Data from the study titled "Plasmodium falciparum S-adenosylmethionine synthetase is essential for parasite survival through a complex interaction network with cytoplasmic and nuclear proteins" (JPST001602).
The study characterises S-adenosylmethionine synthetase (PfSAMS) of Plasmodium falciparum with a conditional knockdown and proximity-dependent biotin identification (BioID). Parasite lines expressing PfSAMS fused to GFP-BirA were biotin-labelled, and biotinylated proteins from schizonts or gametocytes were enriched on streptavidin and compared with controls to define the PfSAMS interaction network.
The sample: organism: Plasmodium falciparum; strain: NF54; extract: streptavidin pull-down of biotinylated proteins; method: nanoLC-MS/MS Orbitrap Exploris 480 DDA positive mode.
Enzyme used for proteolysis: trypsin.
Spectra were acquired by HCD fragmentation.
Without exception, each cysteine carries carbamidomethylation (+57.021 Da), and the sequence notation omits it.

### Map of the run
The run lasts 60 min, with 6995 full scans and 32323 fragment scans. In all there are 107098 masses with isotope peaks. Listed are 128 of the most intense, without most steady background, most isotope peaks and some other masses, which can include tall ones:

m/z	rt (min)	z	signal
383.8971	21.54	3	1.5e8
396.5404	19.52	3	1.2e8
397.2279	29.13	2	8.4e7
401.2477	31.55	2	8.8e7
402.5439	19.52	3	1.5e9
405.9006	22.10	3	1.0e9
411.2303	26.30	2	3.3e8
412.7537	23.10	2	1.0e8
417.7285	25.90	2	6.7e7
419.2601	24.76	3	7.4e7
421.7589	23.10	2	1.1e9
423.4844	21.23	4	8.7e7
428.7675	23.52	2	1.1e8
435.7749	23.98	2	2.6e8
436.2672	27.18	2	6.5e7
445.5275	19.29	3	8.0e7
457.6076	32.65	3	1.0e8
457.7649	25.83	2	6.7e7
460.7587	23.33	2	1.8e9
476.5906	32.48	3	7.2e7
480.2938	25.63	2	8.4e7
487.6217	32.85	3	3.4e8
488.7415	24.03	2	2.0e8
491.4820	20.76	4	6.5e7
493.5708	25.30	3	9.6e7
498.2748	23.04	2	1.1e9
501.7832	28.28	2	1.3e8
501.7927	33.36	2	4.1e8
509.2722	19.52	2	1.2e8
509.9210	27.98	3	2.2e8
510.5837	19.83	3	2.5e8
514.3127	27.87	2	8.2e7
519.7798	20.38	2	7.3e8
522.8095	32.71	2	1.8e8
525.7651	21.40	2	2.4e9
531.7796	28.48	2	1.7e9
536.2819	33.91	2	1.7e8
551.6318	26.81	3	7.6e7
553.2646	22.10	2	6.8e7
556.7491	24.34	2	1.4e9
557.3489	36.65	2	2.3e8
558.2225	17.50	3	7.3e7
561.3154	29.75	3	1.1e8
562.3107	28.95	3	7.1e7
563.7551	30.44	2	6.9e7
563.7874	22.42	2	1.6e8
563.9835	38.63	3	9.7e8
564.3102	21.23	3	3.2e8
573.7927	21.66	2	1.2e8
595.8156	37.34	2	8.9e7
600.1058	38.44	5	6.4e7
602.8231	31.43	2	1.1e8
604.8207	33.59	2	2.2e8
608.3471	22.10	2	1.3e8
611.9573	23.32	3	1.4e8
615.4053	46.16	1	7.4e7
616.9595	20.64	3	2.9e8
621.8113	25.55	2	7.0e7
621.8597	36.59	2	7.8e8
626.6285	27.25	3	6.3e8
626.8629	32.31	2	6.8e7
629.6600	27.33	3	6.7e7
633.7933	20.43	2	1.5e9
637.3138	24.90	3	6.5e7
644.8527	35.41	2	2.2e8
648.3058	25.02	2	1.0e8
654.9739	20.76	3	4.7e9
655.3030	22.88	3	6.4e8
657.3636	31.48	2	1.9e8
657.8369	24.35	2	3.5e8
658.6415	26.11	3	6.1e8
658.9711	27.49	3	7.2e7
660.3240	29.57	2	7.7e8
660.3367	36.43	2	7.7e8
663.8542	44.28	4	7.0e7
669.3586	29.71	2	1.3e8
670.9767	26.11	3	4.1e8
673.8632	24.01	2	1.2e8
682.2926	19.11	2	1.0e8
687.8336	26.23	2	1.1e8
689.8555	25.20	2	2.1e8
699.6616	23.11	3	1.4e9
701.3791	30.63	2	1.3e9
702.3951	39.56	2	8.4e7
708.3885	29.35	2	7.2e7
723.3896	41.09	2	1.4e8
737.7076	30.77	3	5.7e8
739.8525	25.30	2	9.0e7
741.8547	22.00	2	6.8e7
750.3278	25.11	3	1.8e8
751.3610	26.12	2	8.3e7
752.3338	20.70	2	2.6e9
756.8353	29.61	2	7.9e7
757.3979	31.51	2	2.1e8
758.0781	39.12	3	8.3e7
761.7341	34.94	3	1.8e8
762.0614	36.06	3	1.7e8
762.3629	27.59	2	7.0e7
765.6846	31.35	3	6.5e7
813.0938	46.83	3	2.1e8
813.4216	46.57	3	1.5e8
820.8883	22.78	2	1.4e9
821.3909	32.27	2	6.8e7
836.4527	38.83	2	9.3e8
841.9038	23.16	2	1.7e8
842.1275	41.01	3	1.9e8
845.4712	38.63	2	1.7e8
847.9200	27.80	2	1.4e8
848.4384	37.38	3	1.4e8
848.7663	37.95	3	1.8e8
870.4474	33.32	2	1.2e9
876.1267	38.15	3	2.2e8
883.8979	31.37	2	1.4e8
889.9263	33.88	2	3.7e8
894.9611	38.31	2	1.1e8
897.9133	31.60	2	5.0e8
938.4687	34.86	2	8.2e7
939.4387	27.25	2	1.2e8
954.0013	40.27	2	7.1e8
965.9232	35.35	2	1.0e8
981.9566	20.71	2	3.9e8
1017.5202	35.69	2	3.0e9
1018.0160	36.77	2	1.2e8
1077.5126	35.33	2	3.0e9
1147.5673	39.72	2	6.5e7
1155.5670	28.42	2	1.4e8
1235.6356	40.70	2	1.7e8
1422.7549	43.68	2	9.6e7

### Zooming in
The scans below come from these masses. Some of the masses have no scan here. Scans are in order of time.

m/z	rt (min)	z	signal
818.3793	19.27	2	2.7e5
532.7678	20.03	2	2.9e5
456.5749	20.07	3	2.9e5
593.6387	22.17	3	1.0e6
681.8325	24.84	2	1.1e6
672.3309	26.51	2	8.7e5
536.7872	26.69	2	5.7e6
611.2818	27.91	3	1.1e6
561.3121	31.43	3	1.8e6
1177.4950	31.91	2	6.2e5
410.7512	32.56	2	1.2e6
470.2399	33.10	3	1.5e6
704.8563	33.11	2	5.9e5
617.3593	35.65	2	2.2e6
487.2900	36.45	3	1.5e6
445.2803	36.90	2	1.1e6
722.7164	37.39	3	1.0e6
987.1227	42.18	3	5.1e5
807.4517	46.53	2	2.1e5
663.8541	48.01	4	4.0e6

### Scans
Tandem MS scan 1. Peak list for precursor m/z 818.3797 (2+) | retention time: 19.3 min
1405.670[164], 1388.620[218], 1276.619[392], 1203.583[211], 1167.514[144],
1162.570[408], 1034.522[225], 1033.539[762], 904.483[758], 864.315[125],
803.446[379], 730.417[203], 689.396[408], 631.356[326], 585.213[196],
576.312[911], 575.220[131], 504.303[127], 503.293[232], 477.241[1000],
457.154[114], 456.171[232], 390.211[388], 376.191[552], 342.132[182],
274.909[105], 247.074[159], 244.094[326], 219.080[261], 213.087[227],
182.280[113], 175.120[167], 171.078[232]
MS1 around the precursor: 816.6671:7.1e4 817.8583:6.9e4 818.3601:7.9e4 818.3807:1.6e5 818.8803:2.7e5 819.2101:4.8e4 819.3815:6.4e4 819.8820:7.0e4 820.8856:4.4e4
Peak identities:
175.12 y1 +R
376.19 y4 +GSG
477.24 y5 +T
576.31 y6 +V
689.40 y7 +I
803.45 y8 +N
904.48 y9 +T
1033.54 y10 +E
1162.57 y11 +E
1276.62 y12 +N
1405.67 y13 +E
1388.62 y13-NH3
213.09 b2-H2O
342.13 b3-H2O
456.17 b4-H2O
457.15 b4-NH3
585.21 b5-H2O
244.09 int EN
Candidates, best first:
#1 ETENEETNIVTGSGR 0.99

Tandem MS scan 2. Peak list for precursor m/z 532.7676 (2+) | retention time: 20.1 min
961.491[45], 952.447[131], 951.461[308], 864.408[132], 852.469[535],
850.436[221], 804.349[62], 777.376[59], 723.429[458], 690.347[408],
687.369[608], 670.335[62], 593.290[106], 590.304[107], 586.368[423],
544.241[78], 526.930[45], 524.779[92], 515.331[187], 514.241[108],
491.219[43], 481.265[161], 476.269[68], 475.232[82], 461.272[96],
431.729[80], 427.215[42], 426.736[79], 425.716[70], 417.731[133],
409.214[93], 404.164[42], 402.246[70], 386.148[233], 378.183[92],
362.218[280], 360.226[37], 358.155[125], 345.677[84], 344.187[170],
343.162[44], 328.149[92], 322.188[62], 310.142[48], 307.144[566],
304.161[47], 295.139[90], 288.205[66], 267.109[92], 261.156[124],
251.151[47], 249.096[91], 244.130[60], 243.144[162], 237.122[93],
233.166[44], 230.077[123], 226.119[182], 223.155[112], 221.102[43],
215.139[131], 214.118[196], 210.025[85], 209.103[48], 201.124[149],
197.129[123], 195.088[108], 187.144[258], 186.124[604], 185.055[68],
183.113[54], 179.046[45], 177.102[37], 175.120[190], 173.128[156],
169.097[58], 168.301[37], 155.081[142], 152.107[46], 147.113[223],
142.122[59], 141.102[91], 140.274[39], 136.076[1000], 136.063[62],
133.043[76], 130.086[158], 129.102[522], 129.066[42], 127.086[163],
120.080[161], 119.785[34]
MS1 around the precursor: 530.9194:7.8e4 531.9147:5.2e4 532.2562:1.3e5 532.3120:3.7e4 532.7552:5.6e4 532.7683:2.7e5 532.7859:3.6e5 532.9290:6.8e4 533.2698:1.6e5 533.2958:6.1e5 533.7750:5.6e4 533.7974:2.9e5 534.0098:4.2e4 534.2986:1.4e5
Peak identities:
147.11 y1 +K
409.21 y3 +FD
593.29 y5 +PS
690.35 y6 +P
345.68 y6++
777.38 y7 +S
864.41 y8 +S
201.12 b2 +IS
129.10 y1-H2O
130.09 y1-NH3
244.13 y2-H2O
183.11 b2-H2O
173.13 a2
120.08 Imm-F
Candidates, best first:
#1 ISSSPPSFDK 0.90
Looks chimeric with: NVEHALNLR (2+), giving y1 175.12, b2 214.12, y2 288.21, b3 343.16, y3 402.25, y4 515.33, y5 586.37, y6 723.43, y7 852.47

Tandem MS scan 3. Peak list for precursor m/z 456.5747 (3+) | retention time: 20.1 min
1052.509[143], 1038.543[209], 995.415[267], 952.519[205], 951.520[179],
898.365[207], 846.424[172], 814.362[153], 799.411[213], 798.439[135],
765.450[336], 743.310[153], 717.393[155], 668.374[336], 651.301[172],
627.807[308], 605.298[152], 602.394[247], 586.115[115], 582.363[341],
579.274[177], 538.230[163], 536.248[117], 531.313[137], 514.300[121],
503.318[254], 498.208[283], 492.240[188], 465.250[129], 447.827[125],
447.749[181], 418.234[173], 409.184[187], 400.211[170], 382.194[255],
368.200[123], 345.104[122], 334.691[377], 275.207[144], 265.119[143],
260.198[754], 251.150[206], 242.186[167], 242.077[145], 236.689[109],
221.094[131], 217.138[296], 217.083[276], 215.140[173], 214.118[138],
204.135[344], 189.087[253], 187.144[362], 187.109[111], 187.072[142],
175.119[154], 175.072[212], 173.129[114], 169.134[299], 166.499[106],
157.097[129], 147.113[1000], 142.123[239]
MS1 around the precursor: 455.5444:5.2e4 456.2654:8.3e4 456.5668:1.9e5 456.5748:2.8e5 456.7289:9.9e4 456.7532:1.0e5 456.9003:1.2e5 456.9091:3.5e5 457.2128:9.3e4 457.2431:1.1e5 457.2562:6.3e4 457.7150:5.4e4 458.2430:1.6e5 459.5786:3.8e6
Peak identities:
147.11 y1 +K
275.21 y2 +K
503.32 y4 +DL
602.39 y5 +V
765.45 y6 +Y
447.75 y7++ +E
951.52 y8 +G
1038.54 y9 +S
627.81 y11++ +TD
215.14 b2 +IT
187.14 a2
952.52 y8 13C
Candidates, best first:
#1 ITDSGEYVDLKK 0.99

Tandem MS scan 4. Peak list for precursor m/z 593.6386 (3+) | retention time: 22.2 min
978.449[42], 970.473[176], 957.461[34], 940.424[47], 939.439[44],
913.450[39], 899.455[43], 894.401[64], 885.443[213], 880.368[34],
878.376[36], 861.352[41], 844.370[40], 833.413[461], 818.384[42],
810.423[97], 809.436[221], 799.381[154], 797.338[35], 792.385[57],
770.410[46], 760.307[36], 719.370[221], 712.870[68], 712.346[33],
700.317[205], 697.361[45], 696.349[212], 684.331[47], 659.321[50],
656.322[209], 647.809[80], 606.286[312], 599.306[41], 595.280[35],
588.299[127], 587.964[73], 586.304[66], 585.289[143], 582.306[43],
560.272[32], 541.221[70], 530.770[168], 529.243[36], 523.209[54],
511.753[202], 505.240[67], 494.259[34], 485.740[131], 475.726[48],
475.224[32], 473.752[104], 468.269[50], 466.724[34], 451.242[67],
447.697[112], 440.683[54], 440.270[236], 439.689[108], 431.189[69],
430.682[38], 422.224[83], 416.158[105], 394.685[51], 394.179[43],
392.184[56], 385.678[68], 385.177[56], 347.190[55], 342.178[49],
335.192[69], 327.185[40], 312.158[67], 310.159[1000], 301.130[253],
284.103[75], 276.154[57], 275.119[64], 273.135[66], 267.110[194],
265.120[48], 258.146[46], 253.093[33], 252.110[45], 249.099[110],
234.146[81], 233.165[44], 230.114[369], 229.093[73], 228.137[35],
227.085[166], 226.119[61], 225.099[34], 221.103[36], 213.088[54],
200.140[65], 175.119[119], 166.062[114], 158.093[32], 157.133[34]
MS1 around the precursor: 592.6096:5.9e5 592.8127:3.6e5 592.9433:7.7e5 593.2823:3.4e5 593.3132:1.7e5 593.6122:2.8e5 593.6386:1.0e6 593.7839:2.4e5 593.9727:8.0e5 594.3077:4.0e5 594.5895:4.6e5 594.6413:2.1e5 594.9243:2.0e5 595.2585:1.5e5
Peak identities:
175.12 y1 +R
505.24 y4 +SNE
606.29 y5 +T
719.37 y6 +I
833.41 y7 +N
970.47 y8 +H
485.74 y8++
599.31 y10++ +NI
656.32 y11++ +N
712.87 y12++ +I
468.27 b2 +K(+226.08)I
582.31 b3 +N
696.35 b4 +N
809.44 b5 +I
473.75 b6++ +H
530.77 b7++ +N
158.09 y1-NH3
647.81 y11-NH3++
451.24 b2-NH3
226.12 b2-NH3++
327.19 a1
440.27 a2
587.96 p-NH3+++
342.18 int INN
588.30 p-NH3+++ 13C
Candidates, best first:
#1 K(+226.08)INNIHNITSNER 0.90

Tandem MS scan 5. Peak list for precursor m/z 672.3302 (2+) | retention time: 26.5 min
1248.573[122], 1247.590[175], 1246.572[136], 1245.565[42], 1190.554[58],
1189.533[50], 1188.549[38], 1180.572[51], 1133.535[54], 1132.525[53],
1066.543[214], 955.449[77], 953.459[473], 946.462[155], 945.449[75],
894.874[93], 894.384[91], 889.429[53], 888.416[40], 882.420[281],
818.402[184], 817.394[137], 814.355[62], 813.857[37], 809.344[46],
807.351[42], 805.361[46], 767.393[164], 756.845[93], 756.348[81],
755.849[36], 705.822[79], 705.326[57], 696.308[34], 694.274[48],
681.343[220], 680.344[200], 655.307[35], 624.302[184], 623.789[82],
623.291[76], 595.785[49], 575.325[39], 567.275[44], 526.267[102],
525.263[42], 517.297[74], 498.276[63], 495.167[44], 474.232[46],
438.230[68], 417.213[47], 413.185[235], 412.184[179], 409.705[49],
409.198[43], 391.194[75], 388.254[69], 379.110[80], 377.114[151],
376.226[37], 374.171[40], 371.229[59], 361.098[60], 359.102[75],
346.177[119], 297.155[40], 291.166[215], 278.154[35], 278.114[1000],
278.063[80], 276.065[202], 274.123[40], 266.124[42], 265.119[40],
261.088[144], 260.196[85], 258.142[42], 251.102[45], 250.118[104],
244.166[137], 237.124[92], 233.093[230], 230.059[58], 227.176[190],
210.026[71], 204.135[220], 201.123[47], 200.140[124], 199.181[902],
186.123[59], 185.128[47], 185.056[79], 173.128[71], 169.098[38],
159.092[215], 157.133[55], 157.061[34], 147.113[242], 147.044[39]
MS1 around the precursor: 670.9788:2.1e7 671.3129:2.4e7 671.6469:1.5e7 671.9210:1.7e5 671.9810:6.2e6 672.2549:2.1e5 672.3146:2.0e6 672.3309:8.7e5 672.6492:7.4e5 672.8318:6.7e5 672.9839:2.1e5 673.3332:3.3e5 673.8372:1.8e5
Peak identities:
147.11 y1 +K
260.20 y2 +L
388.25 y3 +Q
517.30 y4 +E
767.39 y6 +SY
882.42 y7 +D
953.46 y8 +A
1066.54 y9 +I
1180.57 y10 +N
278.11 b2 +YN
391.19 b3 +I
371.23 y3-NH3
525.26 y9-NH3++
261.09 b2-NH3
374.17 b3-NH3
809.34 b7-H2O
250.12 a2
Candidates, best first:
#1 YNIADSYEQLK 0.99
Looks chimeric with: IICDTYGGWGAHGGGAFSGK (3+), giving y2 204.14, b2 227.18, y3 291.17, y9 817.39, y11 945.45, y13 1188.55

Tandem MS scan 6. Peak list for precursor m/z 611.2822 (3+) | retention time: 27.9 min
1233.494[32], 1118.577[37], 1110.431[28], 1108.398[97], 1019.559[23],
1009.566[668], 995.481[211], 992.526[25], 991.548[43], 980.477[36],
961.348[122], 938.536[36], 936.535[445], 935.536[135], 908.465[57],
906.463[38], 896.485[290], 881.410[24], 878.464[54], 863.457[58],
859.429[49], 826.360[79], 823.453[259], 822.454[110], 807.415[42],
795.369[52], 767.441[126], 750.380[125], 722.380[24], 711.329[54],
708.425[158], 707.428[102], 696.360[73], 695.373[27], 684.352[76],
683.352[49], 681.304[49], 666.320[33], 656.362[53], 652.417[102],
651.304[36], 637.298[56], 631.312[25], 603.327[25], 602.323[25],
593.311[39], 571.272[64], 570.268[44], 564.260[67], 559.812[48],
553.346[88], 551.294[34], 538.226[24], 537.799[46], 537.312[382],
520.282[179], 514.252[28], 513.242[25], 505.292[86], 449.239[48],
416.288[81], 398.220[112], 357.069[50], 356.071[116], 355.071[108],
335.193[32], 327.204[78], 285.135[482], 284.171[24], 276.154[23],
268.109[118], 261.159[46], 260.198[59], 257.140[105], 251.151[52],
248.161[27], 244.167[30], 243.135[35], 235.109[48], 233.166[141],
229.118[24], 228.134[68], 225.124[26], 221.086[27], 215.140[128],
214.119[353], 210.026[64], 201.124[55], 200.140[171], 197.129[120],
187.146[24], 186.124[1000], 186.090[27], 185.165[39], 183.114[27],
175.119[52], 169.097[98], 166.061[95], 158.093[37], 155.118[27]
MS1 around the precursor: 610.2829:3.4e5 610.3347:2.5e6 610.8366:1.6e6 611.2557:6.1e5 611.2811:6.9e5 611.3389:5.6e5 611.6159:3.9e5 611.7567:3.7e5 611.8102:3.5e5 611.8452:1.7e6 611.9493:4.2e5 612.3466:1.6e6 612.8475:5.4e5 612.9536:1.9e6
Peak identities:
248.16 y2 +TK
335.19 y3 +S
449.24 y4 +N
225.12 y4++
564.26 y5 +D
711.33 y6 +F
826.36 y7 +D
1233.49 y10 +DYE
681.30 y11++ +K
243.14 b2 +EI
696.36 b6-H2O
859.43 b7-H2O
215.14 a2
Candidates, best first:
#1 EIDLKDYEDFDNSTK 0.90
Looks chimeric with: NVLEDVHGVLK (2+), giving b2 214.12, y2 260.20, b3 327.20, y4 416.29, y5 553.35, b5 571.27, y6 652.42, y7 767.44, y8 896.49, y9 1009.57

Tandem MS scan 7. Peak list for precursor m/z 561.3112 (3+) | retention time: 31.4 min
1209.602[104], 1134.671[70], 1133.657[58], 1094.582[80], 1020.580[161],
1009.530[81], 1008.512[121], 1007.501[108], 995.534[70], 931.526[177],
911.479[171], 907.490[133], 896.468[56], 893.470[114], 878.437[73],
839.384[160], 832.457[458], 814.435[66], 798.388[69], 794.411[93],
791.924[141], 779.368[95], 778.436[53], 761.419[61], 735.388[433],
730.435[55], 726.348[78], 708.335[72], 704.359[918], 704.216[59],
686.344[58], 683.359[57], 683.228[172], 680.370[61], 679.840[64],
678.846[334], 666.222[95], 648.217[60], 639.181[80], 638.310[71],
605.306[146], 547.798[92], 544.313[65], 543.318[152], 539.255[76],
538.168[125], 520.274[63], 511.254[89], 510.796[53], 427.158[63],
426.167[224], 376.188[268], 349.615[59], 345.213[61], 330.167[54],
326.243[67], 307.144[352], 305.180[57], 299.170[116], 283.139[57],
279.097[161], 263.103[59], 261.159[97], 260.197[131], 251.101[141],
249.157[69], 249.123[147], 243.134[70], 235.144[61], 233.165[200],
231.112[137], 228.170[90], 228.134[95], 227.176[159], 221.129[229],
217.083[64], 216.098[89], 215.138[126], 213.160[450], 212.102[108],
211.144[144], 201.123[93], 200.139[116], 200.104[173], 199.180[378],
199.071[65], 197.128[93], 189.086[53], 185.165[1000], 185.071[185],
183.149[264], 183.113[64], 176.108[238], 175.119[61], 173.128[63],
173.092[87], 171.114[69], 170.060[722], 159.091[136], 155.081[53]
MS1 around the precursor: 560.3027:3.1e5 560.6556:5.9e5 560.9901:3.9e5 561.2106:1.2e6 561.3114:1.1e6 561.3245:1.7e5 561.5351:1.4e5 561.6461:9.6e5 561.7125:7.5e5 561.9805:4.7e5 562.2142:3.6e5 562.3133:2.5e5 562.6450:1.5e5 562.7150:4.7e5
Peak identities:
305.18 y3 +GTK
520.27 y5 +SQ
704.36 y7 +PS
832.46 y8 +K
931.53 y9 +V
1094.58 y10 +Y
547.80 y10++
1209.60 y11 +D
605.31 y11++
678.85 y12++ +F
735.39 y13++ +L
791.92 y14++ +L
213.16 b2 +VL
326.24 b3 +L
686.34 y7-H2O
814.44 y8-H2O
680.37 b12-H2O++
185.17 a2
376.19 int LFD
426.17 int FDY
539.26 int LFDY
Candidates, best first:
#1 VLLFDYVKPSSQGTK 0.99

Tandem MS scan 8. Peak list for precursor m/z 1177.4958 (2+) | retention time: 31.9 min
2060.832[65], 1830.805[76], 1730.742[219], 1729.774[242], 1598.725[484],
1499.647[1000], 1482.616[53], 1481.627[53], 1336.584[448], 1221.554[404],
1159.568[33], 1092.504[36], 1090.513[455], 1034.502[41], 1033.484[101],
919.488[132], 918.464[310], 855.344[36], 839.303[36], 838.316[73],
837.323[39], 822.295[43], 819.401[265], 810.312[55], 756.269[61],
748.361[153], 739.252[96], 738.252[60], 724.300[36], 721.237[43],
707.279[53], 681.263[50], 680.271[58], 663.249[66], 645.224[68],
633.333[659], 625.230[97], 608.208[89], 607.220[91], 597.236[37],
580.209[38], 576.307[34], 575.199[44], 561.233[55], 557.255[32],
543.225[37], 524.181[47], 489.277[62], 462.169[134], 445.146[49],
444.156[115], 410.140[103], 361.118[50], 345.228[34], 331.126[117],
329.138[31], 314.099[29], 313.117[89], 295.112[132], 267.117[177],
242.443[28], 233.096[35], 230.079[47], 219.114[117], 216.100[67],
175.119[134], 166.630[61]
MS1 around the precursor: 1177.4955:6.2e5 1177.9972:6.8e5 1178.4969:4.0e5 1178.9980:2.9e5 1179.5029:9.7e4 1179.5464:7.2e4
Peak identities:
175.12 y1 +R
345.23 y3 +GI
489.28 y5 +SG
576.31 y6 +S
633.33 y7 +G
748.36 y8 +D
819.40 y9 +A
918.46 y10 +V
1033.48 y11 +D
1090.51 y12 +G
1221.55 y13 +M
1336.58 y14 +D
1499.65 y15 +Y
1598.73 y16 +V
1729.77 y17 +M
1830.81 y18 +T
295.11 b2 +YM
410.14 b3 +D
524.18 b4 +N
625.23 b5 +T
756.27 b6 +M
855.34 b7 +V
1481.63 y15-H2O
1482.62 y15-NH3
607.22 b5-H2O
608.21 b5-NH3
738.25 b6-H2O
739.25 b6-NH3
837.32 b7-H2O
838.32 b7-NH3
267.12 a2
597.24 a5
216.10 int NT
230.08 int DN
233.10 int TM
313.12 int DNT-H2O
331.13 int DNT
361.12 int MDN
462.17 int MDNT
Candidates, best first:
#1 YMDNTMVYDMGDVADGSSGGIR 0.99

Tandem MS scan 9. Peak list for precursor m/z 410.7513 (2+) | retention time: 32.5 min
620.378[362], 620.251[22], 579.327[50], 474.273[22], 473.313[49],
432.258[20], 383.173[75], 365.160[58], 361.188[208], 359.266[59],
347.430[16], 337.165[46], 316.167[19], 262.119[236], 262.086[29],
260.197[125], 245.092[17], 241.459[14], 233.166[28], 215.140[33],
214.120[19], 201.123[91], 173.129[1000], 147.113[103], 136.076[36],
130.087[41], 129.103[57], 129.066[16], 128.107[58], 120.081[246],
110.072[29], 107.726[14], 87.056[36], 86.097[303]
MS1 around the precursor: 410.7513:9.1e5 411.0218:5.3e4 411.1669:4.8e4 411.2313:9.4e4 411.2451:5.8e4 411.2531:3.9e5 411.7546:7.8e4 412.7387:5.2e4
Peak identities:
147.11 y1 +K
260.20 y2 +L
359.27 y3 +V
473.31 y4 +N
620.38 y5 +F
201.12 b2 +SI
129.10 y1-H2O
130.09 y1-NH3
173.13 a2
214.12 int NV
262.12 int FN
361.19 int FNV
474.27 int IFNV
86.10 Imm-L/I
87.06 Imm-N
120.08 Imm-F
Candidates, best first:
#1 SIFNVLK 0.99

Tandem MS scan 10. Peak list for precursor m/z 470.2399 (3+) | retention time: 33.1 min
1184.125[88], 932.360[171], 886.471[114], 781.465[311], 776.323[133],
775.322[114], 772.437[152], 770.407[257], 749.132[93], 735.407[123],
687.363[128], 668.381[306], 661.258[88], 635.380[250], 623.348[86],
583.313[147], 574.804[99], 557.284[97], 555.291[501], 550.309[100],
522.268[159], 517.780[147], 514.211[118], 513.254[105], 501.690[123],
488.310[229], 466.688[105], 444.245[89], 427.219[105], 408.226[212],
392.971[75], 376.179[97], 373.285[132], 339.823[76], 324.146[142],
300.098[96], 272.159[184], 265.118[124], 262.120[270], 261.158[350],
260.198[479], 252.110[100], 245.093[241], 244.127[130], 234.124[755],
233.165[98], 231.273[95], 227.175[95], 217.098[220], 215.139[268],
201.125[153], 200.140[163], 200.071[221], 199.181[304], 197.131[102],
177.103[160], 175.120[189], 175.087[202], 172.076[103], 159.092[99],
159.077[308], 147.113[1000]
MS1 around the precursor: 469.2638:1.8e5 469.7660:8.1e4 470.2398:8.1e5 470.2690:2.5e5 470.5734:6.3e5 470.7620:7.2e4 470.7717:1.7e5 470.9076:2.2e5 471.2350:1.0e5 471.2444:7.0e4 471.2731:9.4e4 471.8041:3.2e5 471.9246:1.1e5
Peak identities:
147.11 y1 +K
260.20 y2 +I
373.29 y3 +I
488.31 y4 +D
635.38 y5 +F
772.44 y6 +H
262.12 b2 +NF
245.09 b2-NH3
234.12 a2
Candidates, best first:
#1 NFNFNHFDIIK 0.99

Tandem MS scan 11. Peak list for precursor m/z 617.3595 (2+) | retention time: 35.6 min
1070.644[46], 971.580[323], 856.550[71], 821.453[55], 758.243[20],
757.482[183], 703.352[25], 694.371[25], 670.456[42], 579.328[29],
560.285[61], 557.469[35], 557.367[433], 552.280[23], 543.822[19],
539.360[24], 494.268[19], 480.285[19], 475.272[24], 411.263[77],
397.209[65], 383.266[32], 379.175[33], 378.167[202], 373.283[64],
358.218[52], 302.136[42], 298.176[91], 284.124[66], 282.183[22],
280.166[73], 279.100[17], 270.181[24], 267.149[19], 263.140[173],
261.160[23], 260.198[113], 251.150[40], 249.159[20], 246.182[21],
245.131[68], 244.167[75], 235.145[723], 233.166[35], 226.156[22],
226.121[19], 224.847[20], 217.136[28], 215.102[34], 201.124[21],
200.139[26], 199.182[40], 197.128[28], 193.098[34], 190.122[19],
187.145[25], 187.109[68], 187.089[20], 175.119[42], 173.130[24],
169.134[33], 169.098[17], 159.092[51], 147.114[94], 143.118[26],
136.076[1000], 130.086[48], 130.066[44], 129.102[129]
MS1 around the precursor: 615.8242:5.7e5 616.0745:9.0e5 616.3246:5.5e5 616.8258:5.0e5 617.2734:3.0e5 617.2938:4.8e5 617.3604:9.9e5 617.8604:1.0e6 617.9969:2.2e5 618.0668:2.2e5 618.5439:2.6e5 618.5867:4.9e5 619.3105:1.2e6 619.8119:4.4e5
Peak identities:
147.11 y1 +K
260.20 y2 +I
373.28 y3 +I
557.37 y5 +PS
670.46 y6 +I
757.48 y7 +S
856.55 y8 +V
971.58 y9 +D
1070.64 y10 +V
263.14 b2 +YV
378.17 b3 +D
129.10 y1-H2O
130.09 y1-NH3
539.36 y5-H2O
270.18 y5-H2O++
245.13 b2-H2O
235.15 a2
169.10 int VS-H2O
173.13 int SI-CO
187.11 int VS
201.12 int SI
215.10 int VD
280.17 int SIP-H2O
284.12 int DVS-H2O
298.18 int SIP
302.14 int DVS
411.26 int IPSI
136.08 Imm-Y
Candidates, best first:
#1 YVDVSIPSIIK 0.99

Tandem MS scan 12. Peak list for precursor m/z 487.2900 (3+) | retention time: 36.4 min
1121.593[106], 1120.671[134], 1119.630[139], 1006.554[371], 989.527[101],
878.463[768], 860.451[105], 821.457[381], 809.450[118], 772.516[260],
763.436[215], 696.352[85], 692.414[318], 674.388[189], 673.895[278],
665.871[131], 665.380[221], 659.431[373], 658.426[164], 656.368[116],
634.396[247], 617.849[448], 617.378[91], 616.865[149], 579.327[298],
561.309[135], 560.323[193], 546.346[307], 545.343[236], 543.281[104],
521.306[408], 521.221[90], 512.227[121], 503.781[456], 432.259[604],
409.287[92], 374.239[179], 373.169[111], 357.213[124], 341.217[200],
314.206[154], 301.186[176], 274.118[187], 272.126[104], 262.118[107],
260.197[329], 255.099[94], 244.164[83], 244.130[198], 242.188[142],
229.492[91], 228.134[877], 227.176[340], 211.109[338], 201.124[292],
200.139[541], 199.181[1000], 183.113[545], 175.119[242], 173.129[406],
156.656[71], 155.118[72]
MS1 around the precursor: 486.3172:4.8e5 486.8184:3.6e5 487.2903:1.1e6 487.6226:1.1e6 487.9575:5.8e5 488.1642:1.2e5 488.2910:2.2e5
Peak identities:
260.20 y2 +LK
374.24 y3 +N
521.31 y4 +F
634.40 y5 +L
763.44 y6 +E
878.46 y7 +D
1006.55 y8 +K
503.78 y8++
1119.63 y9 +L
560.32 y9++
616.87 y10++ +L
673.90 y11++ +N
228.13 b2 +LN
341.22 b3 +L
242.19 y2-H2O
357.21 y3-NH3
860.45 y7-H2O
989.53 y8-NH3
665.38 y11-NH3++
211.11 b2-NH3
809.45 b7-NH3
200.14 a2
199.18 int LL-CO
227.18 int LL
244.13 int KD
262.12 int FN
373.17 int KDE
Candidates, best first:
#1 LNLLKDELFNLK 0.99
Looks chimeric with: SLILLGSLR (2+), giving y1 175.12, b2 201.12, b3 314.21, y4 432.26, y5 545.34, y6 658.43

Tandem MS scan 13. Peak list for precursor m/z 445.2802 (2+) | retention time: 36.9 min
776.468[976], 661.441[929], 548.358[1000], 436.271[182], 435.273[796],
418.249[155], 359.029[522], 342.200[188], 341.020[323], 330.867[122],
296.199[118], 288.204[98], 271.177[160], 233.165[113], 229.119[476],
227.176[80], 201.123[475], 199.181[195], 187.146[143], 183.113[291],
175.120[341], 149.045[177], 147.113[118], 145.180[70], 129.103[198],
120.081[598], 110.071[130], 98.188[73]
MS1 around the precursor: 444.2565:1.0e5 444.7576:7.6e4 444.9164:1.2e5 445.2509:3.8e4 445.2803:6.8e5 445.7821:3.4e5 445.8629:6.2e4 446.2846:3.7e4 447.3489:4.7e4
Peak identities:
175.12 y1 +R
288.20 y2 +I
435.27 y3 +F
548.36 y4 +I
661.44 y5 +I
776.47 y6 +D
229.12 b2 +LD
342.20 b3 +I
271.18 y2-NH3
418.25 y3-NH3
201.12 a2
436.27 p-H2O++
199.18 int II-CO
227.18 int II
120.08 Imm-F
Candidates, best first:
#1 LDIIFIR 0.95

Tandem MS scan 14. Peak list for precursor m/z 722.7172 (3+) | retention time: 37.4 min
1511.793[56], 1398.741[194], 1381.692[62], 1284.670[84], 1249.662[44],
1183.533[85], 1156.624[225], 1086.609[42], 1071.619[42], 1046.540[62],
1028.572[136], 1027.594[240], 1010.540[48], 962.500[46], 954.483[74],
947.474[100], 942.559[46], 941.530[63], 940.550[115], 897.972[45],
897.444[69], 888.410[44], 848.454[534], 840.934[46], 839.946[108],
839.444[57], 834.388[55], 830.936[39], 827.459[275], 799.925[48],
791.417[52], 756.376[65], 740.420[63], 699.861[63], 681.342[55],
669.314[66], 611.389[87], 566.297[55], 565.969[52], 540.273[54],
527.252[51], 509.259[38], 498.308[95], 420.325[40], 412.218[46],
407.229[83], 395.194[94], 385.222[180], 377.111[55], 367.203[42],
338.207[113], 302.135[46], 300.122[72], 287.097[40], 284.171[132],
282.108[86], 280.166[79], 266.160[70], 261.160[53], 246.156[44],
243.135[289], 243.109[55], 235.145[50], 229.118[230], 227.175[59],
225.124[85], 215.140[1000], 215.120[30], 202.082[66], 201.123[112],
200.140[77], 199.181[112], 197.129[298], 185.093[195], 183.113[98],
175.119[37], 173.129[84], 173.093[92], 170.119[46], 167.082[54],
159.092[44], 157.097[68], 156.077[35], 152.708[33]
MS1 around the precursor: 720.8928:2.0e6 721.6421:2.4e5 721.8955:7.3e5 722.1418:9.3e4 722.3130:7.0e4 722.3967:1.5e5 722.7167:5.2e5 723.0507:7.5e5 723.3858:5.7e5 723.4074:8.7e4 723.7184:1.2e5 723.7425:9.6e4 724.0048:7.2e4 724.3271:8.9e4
Peak identities:
284.17 y2 +HK
385.22 y3 +T
498.31 y4 +L
611.39 y5 +L
740.42 y6 +E
827.46 y7 +S
940.55 y8 +I
1027.59 y9 +S
1156.62 y10 +E
1284.67 y11 +Q
1398.74 y12 +N
699.86 y12++
1511.79 y13 +I
799.93 y14++ +S
848.45 y15++ +P
962.50 y17++ +LD
243.14 b2 +EI
266.16 y2-H2O
367.20 y3-H2O
1010.54 y9-NH3
1381.69 y12-NH3
791.42 y14-NH3++
839.44 y15-H2O++
839.95 y15-NH3++
897.44 y16-NH3++
225.12 b2-H2O
338.21 b3-H2O
215.14 a2
157.10 int PS-CO
167.08 int PS-H2O
173.13 int SI-CO
183.11 int SI-H2O
185.09 int PS
199.18 int IL-CO
201.12 int SI
227.18 int IL
229.12 int LD
243.11 int NQ
282.11 int DPS-H2O
300.12 int DPS
412.22 int PSIN
Candidates, best first:
#1 EILDPSINQESISELLTHK 0.99

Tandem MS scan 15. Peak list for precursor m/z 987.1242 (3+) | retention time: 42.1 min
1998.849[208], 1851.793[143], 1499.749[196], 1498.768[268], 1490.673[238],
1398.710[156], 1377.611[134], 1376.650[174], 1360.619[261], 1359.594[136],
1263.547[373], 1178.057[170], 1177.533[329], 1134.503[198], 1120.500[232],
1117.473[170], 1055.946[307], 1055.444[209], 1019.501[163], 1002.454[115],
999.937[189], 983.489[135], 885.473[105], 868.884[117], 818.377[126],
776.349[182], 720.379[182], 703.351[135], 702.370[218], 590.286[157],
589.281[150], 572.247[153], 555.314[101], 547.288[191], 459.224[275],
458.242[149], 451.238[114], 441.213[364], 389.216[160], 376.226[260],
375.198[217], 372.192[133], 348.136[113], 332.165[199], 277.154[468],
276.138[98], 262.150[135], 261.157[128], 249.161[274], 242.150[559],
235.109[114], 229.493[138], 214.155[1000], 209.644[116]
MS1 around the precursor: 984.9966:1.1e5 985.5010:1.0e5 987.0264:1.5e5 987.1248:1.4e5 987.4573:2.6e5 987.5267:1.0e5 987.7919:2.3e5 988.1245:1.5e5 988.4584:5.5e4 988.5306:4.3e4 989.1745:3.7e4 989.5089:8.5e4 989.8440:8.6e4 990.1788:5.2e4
Peak identities:
261.16 y2 +NK
375.20 y3 +N
547.29 y5 +TA
776.35 y7 +ND
1019.50 y9 +DK
1134.50 y10 +D
1263.55 y11 +E
1376.65 y12 +I
1490.67 y13 +N
868.88 y15++ +DM
1851.79 y16 +D
1998.85 y17 +F
999.94 y17++
1120.50 y19++ +LQ
1359.59 y23++
242.15 b2 +QI
389.22 b3 +F
720.38 b6 +SML
1002.45 y9-NH3
1117.47 y10-NH3
1055.44 y18-NH3++
372.19 b3-NH3
458.24 b4-H2O
459.22 b4-NH3
589.28 b5-H2O
702.37 b6-H2O
703.35 b6-NH3
214.16 a2
235.11 int FS
276.14 int QF
332.17 int SML
1055.95 y18-NH3++ 13C
Candidates, best first:
#1 QIFSMLLQFDDMNIEDDKNDTANNK 0.99

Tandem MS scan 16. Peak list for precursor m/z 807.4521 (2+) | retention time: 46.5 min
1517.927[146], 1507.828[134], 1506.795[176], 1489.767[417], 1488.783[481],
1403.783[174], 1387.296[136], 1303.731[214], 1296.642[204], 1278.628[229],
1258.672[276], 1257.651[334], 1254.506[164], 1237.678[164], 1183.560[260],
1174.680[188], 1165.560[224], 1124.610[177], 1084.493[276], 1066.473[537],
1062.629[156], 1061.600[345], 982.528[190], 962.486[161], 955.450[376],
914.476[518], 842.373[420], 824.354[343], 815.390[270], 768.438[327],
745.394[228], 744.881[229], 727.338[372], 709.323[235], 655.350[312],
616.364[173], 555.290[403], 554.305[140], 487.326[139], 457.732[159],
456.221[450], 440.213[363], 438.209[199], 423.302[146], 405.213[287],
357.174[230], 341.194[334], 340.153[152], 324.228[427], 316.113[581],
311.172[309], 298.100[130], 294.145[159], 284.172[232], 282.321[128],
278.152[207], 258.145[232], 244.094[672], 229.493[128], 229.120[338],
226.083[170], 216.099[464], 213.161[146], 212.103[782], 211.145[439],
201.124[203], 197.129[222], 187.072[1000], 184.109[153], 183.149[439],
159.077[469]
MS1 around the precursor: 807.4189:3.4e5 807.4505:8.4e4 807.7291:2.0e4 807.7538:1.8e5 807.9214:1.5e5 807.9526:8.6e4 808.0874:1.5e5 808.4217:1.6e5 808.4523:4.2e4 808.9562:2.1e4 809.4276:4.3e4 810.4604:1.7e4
Peak identities:
487.33 y4
616.36 y5 +E
1061.60 y9
1174.68 y10 +I
1303.73 y11 +E
212.10 b2 +PN
311.17 b3 +V
440.21 b4 +E
294.15 b3-NH3
184.11 a2
Candidates, best first:
#1 PNVEIFNIAENLLK 0.80

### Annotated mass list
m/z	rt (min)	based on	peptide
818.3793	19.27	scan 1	ETENEETNIVTGSGR
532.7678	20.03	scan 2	ISSSPPSFDK
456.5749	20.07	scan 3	ITDSGEYVDLKK
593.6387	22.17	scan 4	K(+226.08)INNIHNITSNER
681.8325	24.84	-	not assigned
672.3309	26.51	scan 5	YNIADSYEQLK
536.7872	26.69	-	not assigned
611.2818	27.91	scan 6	EIDLKDYEDFDNSTK
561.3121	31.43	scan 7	VLLFDYVKPSSQGTK
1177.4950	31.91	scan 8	YMDNTMVYDMGDVADGSSGGIR
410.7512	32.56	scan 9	SIFNVLK
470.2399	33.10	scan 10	NFNFNHFDIIK
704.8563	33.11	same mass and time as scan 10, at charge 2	NFNFNHFDIIK
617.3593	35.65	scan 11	YVDVSIPSIIK
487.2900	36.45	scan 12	LNLLKDELFNLK
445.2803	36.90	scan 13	LDIIFIR
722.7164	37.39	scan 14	EILDPSINQESISELLTHK
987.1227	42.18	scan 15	QIFSMLLQFDDMNIEDDKNDTANNK
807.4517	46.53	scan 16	PNVEIFNIAENLLK (uncertain)
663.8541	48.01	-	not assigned